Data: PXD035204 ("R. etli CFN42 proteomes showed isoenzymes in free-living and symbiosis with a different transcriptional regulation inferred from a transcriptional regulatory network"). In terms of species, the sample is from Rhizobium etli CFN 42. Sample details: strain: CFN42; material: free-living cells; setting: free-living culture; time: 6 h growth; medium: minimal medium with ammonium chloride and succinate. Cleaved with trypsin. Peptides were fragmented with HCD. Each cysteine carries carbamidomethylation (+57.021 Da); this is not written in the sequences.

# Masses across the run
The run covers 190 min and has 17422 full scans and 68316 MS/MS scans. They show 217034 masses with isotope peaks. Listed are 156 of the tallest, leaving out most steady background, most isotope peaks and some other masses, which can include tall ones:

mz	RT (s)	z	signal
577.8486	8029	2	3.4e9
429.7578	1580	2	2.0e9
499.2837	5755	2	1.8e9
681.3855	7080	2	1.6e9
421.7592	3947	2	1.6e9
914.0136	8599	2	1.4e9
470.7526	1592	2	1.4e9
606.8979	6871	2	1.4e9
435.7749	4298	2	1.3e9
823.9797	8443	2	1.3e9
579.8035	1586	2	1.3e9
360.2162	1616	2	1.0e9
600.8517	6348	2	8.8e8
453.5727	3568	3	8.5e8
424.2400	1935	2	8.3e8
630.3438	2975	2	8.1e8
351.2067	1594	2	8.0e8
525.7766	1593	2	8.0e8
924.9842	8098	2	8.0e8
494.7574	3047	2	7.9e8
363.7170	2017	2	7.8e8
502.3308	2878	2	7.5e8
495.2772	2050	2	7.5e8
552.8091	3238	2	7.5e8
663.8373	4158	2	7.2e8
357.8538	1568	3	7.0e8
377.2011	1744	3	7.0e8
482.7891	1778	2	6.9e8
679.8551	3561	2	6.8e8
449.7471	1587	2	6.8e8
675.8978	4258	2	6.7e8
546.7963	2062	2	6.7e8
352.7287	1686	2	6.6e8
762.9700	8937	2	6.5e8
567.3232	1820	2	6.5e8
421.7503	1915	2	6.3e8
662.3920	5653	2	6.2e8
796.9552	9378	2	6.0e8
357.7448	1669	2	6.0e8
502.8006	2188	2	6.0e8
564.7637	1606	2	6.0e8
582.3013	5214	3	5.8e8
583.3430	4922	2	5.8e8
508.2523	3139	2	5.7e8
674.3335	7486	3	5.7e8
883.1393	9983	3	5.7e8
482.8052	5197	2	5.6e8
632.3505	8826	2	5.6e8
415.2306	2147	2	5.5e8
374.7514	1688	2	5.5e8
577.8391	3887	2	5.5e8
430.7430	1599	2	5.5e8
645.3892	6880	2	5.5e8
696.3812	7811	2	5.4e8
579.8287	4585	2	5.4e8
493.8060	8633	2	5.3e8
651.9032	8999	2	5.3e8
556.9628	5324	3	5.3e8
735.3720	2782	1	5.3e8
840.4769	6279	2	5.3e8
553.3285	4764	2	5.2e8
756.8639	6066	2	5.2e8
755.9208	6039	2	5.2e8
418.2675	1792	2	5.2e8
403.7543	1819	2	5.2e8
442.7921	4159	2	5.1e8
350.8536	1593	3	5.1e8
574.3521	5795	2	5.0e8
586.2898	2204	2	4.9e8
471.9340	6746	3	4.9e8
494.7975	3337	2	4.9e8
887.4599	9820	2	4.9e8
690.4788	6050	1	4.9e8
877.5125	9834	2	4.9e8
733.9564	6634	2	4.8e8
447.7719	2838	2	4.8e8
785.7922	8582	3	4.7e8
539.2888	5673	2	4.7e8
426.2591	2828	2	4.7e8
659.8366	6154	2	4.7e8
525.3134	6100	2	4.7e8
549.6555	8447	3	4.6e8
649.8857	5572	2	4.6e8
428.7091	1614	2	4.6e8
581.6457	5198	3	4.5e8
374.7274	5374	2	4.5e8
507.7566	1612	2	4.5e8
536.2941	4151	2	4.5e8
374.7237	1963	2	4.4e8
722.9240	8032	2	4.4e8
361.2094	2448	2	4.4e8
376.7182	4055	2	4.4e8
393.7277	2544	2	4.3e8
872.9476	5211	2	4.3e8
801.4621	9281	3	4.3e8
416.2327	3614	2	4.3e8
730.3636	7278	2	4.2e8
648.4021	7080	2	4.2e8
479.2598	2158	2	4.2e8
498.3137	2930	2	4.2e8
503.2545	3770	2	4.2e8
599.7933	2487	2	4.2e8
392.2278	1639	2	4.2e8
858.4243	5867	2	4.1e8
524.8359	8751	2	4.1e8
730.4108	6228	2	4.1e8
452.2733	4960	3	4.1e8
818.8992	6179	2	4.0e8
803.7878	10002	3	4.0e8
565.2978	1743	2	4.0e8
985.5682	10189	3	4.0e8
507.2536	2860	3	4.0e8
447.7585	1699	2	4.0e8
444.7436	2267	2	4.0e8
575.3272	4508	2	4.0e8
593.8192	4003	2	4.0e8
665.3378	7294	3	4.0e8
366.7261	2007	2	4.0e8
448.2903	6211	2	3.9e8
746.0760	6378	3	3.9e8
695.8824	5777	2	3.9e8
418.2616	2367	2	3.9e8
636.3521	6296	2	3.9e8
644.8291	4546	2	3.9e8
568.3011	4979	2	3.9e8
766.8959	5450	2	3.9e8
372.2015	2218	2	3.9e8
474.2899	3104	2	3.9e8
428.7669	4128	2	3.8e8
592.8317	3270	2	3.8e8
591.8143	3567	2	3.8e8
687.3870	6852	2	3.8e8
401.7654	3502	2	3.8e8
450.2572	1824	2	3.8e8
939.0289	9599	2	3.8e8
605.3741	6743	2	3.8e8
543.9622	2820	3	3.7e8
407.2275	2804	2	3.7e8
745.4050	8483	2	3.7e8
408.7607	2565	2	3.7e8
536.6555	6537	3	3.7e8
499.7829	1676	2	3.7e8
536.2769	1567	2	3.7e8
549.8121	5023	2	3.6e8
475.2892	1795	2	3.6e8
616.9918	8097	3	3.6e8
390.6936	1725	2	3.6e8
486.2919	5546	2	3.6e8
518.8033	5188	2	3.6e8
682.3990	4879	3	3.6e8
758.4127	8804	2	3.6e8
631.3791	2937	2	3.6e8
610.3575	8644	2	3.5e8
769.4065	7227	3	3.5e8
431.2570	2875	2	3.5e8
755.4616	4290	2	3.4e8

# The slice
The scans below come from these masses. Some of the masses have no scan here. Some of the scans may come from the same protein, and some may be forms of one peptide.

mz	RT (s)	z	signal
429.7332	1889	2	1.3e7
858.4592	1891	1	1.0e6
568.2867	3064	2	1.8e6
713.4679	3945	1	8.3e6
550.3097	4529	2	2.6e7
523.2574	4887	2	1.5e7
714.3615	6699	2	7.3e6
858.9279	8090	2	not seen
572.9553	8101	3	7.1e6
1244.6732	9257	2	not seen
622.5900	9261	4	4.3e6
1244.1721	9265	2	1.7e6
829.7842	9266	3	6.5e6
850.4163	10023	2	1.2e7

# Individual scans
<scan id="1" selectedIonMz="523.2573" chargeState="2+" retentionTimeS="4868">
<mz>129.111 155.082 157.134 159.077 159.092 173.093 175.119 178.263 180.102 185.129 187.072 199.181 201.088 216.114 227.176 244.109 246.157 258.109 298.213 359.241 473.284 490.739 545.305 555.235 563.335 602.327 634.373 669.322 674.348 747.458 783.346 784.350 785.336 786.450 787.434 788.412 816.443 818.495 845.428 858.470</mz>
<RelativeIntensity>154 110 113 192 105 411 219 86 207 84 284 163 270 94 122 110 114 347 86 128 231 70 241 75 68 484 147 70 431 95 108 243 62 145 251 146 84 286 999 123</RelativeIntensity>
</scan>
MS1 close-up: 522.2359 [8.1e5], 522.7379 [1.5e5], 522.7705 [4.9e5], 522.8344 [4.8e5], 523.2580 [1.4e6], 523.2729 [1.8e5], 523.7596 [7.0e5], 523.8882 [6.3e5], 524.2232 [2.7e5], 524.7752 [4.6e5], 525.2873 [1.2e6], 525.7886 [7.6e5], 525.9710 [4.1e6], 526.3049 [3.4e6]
Proposed sequence: AEGWENLAR [0.99]
Source protein: Sulfite reductase (NADPH) protein (cysI, Q2K8U0)
Fragment matches:
175.12 y1
246.16 y2
359.24 y3
473.28 y4
602.33 y5
788.41 y6
845.43 y7
201.09 b2
258.11 b3
173.09 a2
157.13 internal LA-CO
159.08 internal EG-CO
185.13 internal LA
187.07 internal EG
216.11 internal GW-CO
244.11 internal GW
159.09 immonium W

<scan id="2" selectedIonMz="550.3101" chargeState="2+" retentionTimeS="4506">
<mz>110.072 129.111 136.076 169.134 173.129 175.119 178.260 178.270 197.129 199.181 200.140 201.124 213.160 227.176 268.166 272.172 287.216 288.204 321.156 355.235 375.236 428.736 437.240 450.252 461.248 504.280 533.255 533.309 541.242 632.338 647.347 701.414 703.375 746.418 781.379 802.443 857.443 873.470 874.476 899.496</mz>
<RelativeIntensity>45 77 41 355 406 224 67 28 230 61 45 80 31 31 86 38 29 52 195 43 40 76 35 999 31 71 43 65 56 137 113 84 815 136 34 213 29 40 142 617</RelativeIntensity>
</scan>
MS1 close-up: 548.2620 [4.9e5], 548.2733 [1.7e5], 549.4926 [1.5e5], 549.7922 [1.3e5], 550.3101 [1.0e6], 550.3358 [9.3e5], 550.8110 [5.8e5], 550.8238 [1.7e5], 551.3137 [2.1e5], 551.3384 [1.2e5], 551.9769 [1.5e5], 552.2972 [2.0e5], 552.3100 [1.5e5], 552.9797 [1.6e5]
Proposed sequence: SIPVAQEISR [0.99]
Source protein: Sulfite reductase (NADPH) protein (cysI, Q2K8U0)
Fragment matches:
175.12 y1
375.24 y3
504.28 y4
632.34 y5
703.38 y6
802.44 y7
899.50 y8
450.25 y8 2+
201.12 b2
173.13 a2
169.13 internal PV-CO
197.13 internal PV
268.17 internal PVA

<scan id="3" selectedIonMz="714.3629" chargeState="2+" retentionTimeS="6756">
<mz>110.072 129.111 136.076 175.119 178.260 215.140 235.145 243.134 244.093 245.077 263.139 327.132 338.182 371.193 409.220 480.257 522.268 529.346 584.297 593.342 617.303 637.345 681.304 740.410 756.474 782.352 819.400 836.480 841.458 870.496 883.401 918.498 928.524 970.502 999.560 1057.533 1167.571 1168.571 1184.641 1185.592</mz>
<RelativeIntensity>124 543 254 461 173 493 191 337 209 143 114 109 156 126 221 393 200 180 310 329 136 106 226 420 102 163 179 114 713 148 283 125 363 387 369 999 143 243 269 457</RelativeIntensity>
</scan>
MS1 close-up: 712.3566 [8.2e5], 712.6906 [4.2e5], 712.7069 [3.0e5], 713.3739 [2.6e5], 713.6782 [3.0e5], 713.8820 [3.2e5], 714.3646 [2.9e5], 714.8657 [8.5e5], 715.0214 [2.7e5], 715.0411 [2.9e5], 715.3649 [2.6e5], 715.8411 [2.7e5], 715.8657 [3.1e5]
Proposed sequence: LEQSETFLAAYR [0.99]
Source protein: Sulfite reductase (NADPH) protein (cysI, Q2K8U0)
Fragment matches:
175.12 y1
338.18 y2
409.22 y3
480.26 y4
593.34 y5
740.41 y6
841.46 y7
970.50 y8
1057.53 y9
1185.59 y10
243.13 b2
371.19 b3
1168.57 y10-NH3
584.30 y10-H2O 2+
215.14 a2
136.08 immonium Y

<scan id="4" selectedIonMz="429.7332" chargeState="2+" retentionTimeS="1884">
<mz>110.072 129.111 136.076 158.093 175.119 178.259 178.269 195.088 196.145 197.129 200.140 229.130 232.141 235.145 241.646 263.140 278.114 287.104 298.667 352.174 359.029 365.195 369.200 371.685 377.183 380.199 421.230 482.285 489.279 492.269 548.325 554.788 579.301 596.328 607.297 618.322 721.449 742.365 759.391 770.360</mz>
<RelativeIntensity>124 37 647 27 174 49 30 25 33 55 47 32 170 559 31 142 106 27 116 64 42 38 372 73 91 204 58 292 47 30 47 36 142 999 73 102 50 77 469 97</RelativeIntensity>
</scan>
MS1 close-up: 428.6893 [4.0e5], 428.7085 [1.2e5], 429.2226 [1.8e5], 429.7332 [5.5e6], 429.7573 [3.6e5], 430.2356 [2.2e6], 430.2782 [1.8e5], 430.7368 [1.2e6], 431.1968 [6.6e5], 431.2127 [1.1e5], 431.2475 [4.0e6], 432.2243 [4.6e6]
Proposed sequence: VYNLHGR [0.99]
Source protein: Sulfite reductase (NADPH) protein (cysI, Q2K8U0)
Fragment matches:
175.12 y1
232.14 y2
369.20 y3
482.29 y4
241.65 y4 2+
596.33 y5
298.67 y5 2+
759.39 y6
380.20 y6 2+
263.14 b2
377.18 b3
158.09 y1-NH3
352.17 y3-NH3
579.30 y5-NH3
742.37 y6-NH3
371.69 y6-NH3 2+
235.15 a2
195.09 internal HG
278.11 internal YN
365.20 internal NLH
110.07 immonium H
136.08 immonium Y

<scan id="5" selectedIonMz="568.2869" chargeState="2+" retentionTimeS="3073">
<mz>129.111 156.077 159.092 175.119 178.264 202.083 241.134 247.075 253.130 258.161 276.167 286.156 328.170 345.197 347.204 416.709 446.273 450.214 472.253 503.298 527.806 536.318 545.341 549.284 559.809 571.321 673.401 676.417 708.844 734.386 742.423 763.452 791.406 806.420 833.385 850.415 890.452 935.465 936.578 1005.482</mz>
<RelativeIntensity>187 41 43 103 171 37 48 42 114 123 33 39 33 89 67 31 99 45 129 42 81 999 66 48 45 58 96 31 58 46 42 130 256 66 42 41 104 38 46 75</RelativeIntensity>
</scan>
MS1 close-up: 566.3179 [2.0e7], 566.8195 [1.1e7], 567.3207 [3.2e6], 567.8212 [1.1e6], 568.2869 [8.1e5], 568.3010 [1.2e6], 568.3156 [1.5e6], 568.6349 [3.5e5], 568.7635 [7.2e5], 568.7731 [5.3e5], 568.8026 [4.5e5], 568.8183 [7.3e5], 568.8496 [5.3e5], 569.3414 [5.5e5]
Proposed sequence: WVQQNVQPH [0.40]
Source protein: Sulfite reductase (NADPH) protein (cysI, Q2K8U0), if the peptide is right
Fragment matches:
156.08 y1
253.13 y2
850.42 y7
286.16 b2
833.39 y7-NH3
258.16 a2
159.09 immonium W

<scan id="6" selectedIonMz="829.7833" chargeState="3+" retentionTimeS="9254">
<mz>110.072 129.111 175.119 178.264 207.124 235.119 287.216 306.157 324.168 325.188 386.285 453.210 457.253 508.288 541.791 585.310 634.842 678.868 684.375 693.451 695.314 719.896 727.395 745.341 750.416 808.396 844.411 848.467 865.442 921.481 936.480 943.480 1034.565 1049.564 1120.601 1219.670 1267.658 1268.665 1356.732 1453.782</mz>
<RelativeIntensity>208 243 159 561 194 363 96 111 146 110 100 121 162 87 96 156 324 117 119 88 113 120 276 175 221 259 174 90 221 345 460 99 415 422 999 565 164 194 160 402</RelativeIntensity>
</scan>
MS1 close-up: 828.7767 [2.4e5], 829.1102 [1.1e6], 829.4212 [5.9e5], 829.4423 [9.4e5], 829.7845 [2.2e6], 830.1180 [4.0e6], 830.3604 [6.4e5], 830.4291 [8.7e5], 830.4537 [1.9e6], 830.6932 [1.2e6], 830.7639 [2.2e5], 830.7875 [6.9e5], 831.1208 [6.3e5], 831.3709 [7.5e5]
Proposed sequence: VSHEQNLILPHVALADLEAVYR [0.99]
Source protein: Sulfite reductase (NADPH) protein (cysI, Q2K8U0)
Fragment matches:
175.12 y1
508.29 y4
750.42 y6
865.44 y7
936.48 y8
1049.56 y9
1120.60 y10
1219.67 y11
1356.73 y12
678.87 y12 2+
1453.78 y13
727.40 y13 2+
324.17 b3
453.21 b4
695.31 b6
808.40 b7
921.48 b8
1034.57 b9
634.84 b11 2+
684.38 b12 2+
719.90 b13 2+
306.16 b3-H2O
207.12 internal PH-CO
235.12 internal PH
110.07 immonium H

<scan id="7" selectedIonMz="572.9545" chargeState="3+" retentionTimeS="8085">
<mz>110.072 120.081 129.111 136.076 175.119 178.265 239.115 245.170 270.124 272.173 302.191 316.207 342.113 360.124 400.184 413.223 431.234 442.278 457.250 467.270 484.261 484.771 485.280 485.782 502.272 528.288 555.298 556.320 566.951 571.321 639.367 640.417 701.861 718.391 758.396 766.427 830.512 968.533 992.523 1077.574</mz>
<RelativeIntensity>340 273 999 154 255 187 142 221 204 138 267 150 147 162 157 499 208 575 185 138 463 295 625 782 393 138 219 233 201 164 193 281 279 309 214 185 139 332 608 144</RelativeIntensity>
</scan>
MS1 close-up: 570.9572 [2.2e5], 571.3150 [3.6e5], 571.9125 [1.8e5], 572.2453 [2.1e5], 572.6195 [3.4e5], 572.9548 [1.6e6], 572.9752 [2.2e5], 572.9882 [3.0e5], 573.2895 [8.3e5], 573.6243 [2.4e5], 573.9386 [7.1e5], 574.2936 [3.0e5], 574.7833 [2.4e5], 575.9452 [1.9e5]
Proposed sequence: QWSSVHPEFSFLPR [0.90]
Source protein: Sulfite reductase (NADPH) protein (cysI, Q2K8U0)
Fragment matches:
175.12 y1
272.17 y2
766.43 y6
992.52 y8
701.86 y12 2+
566.95 precursor-H2O 3+
110.07 immonium H
120.08 immonium F

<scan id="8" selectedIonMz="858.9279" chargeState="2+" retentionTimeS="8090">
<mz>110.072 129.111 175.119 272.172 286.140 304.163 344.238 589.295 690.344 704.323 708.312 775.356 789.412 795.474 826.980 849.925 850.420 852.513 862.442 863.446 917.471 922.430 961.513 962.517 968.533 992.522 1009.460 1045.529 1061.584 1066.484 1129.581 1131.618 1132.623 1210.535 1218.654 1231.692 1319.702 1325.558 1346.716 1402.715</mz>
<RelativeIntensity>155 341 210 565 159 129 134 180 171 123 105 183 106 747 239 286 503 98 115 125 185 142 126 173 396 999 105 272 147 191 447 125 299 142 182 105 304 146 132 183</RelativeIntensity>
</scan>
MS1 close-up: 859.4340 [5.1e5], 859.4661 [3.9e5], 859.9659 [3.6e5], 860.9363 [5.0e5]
The same neutral mass as scan 7, at another charge and at about the same time. Shared peaks include that scan's y1, y2 and y8.
Proposed sequence: QWSSVHPEFSFLPR [0.90]
Source protein: Sulfite reductase (NADPH) protein (cysI, Q2K8U0)
Fragment matches:
175.12 y1
272.17 y2
992.52 y8
1129.58 y9
1402.72 y12
708.31 b6-NH3
849.93 precursor-H2O 2+
850.42 precursor-NH3 2+
110.07 immonium H

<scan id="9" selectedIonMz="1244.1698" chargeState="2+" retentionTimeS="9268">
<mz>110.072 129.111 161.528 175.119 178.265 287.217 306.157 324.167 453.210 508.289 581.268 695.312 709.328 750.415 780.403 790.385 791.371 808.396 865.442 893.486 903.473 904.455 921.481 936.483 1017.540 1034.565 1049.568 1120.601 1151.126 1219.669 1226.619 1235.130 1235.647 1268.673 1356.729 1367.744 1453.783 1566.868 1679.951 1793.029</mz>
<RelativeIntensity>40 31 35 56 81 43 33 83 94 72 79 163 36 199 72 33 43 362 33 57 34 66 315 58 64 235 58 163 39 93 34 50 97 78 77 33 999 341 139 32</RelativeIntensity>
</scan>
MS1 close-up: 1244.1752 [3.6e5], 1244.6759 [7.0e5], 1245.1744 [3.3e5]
The same neutral mass as scan 6, in a different charge state and at about the same time. The peaks in common include that scan's y6, y7, y8, y9, y10, y11, y12 and y13.
Proposed sequence: VSHEQNLILPHVALADLEAVYR [0.99]
Source protein: Sulfite reductase (NADPH) protein (cysI, Q2K8U0)
Fragment matches:
175.12 y1
508.29 y4
750.42 y6
865.44 y7
936.48 y8
1049.57 y9
1120.60 y10
1219.67 y11
1356.73 y12
1453.78 y13
1566.87 y14
1679.95 y15
1793.03 y16
1151.13 y20 2+
324.17 b3
453.21 b4
581.27 b5
695.31 b6
808.40 b7
921.48 b8
1034.57 b9
1268.67 b11
1367.74 b12
306.16 b3-H2O
790.39 b7-H2O
791.37 b7-NH3
903.47 b8-H2O
904.46 b8-NH3
1017.54 b9-NH3
780.40 a7
893.49 a8
110.07 immonium H

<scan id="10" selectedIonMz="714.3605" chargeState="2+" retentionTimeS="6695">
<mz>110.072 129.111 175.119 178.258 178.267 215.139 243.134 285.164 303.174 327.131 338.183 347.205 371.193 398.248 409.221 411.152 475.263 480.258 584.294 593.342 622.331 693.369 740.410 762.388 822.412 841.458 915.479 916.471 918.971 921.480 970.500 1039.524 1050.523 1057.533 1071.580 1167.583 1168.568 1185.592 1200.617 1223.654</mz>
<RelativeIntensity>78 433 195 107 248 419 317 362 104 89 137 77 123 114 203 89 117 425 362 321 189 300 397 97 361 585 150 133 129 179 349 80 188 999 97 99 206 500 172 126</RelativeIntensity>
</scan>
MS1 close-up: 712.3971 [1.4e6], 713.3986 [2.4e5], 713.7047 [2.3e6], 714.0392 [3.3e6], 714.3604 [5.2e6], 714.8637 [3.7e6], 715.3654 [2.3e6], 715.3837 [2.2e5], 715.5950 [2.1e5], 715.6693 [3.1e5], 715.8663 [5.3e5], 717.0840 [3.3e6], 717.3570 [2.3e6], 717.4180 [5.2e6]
The same precursor as scan 3. Shared peaks include that scan's y3, y4, y5, y6, y7, y8, y9 and y10.
Proposed sequence: LEQSETFLAAYR [0.99]
Source protein: Sulfite reductase (NADPH) protein (cysI, Q2K8U0)
Fragment matches:
175.12 y1
338.18 y2
409.22 y3
480.26 y4
593.34 y5
740.41 y6
841.46 y7
970.50 y8
1057.53 y9
1185.59 y10
243.13 b2
371.19 b3
1039.52 y9-H2O
1167.58 y10-H2O
1168.57 y10-NH3
584.29 y10-H2O 2+
215.14 a2

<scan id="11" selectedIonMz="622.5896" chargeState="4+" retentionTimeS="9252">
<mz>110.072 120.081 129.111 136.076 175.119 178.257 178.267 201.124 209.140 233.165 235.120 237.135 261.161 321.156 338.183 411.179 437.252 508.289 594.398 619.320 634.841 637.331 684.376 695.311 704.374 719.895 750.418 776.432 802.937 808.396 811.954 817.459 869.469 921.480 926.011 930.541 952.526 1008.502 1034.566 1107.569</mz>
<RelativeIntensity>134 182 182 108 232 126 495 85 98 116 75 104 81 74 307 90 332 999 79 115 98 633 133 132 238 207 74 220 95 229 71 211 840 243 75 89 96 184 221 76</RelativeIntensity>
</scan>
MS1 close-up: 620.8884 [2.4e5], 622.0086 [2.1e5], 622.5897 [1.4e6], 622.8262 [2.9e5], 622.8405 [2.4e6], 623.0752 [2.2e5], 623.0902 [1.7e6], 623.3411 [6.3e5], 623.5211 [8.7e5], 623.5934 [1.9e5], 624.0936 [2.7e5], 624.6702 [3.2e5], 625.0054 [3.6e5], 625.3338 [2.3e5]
The same neutral mass as scan 6, in a different charge state and at about the same time. Recurring here: scan 6's b8, b9, b11 2+, b12 2+, b13 2+, y1, y4 and y6.
Proposed sequence: VSHEQNLILPHVALADLEAVYR [0.99]
Source protein: Sulfite reductase (NADPH) protein (cysI, Q2K8U0)
Fragment matches:
175.12 y1
338.18 y2
437.25 y3
508.29 y4
637.33 y5
750.42 y6
695.31 b6
808.40 b7
921.48 b8
1034.57 b9
634.84 b11 2+
684.38 b12 2+
719.90 b13 2+
776.43 b14 2+
811.95 b15 2+
869.47 b16 2+
926.01 b17 2+
321.16 y2-NH3
619.32 y5-H2O
209.14 internal HV-CO
235.12 internal PH
237.14 internal HV
110.07 immonium H
136.08 immonium Y

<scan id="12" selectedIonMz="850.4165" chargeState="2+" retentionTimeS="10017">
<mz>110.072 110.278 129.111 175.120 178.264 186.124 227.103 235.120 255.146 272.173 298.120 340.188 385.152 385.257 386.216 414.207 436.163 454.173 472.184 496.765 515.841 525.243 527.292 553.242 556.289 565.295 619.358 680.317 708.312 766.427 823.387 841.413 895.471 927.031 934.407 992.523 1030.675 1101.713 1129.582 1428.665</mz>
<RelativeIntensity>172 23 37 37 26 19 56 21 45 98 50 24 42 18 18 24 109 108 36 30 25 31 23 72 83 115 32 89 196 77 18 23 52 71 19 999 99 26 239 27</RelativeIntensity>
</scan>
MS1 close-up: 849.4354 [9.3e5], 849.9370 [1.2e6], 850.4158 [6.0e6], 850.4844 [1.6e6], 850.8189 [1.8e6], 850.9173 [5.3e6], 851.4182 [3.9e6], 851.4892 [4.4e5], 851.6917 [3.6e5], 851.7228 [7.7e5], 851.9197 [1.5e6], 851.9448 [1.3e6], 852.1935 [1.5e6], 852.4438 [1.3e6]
Compared with scan 8, the neutral mass is about 17.02 Da lighter. The peaks in common include that scan's y1, y2, y8 and y9.
Proposed sequence: (pyro)-QWSSVHPEFSFLPR [0.99]
Source protein: Sulfite reductase (NADPH) protein (cysI, Q2K8U0)
Fragment matches:
175.12 y1
272.17 y2
385.26 y3
619.36 y5
766.43 y6
895.47 y7
992.52 y8
496.77 y8 2+
1129.58 y9
565.30 y9 2+
298.12 b2
385.15 b3
472.18 b4
708.31 b6
934.41 b8
1428.67 b12
255.15 y2-NH3
556.29 y9-H2O 2+
454.17 b4-H2O
553.24 b5-H2O
680.32 a6
841.41 precursor-H2O 2+
227.10 internal PE
235.12 internal HP
110.07 immonium H

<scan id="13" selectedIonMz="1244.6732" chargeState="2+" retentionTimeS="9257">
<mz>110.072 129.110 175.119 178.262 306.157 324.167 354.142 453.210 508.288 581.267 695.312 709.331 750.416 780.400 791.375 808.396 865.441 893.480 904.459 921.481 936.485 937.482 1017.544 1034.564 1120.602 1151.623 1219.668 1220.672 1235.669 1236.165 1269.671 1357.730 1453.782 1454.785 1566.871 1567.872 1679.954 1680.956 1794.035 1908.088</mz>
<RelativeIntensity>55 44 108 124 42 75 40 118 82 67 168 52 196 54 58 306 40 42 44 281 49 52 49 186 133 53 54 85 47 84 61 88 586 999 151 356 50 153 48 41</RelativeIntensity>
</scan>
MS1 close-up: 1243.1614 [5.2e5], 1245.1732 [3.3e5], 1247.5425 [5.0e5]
Proposed sequence: VSHEQNLILPHVALADLEAVYR picked at isotope +1 [0.99]
Source protein: Sulfite reductase (NADPH) protein (cysI, Q2K8U0)
Fragment matches:
175.12 y1
508.29 y4
750.42 y6
865.44 y7
936.49 y8
1120.60 y10
1219.67 y11
1453.78 y13
1566.87 y14
1679.95 y15
324.17 b3
453.21 b4
581.27 b5
695.31 b6
808.40 b7
921.48 b8
1034.56 b9
306.16 b3-H2O
791.38 b7-NH3
904.46 b8-NH3
1017.54 b9-NH3
780.40 a7
893.48 a8
1235.67 precursor-NH3 2+
354.14 internal SHE
110.07 immonium H
937.48 y8 iso1
1220.67 y11 iso1
1236.17 precursor-NH3 2+ iso1
1454.79 y13 iso1
1567.87 y14 iso1
1680.96 y15 iso1

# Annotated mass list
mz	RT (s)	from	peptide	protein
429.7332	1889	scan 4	VYNLHGR	cysI
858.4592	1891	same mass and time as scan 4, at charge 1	VYNLHGR	cysI
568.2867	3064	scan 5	WVQQNVQPH (only a guess)	cysI, if the peptide is right
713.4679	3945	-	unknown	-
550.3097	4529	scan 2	SIPVAQEISR	cysI
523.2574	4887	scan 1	AEGWENLAR	cysI
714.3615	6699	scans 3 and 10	LEQSETFLAAYR	cysI
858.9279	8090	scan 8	QWSSVHPEFSFLPR	cysI
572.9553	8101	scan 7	QWSSVHPEFSFLPR	cysI
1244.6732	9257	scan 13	VSHEQNLILPHVALADLEAVYR picked at isotope +1	cysI
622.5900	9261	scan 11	VSHEQNLILPHVALADLEAVYR	cysI
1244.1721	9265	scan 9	VSHEQNLILPHVALADLEAVYR	cysI
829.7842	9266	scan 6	VSHEQNLILPHVALADLEAVYR	cysI
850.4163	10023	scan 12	(pyro)-QWSSVHPEFSFLPR	cysI

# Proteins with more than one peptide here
- Scans 1, 2, 3, 4, 6, 7, 8, 9, 10, 11, 12 and 13: 6 peptides of Sulfite reductase (NADPH) protein (cysI, Q2K8U0). These scans cover residues 151-164, 236-242, 302-310, 373-394, 428-437 and 526-537 of its 556 residues. Scan 5 may belong here too.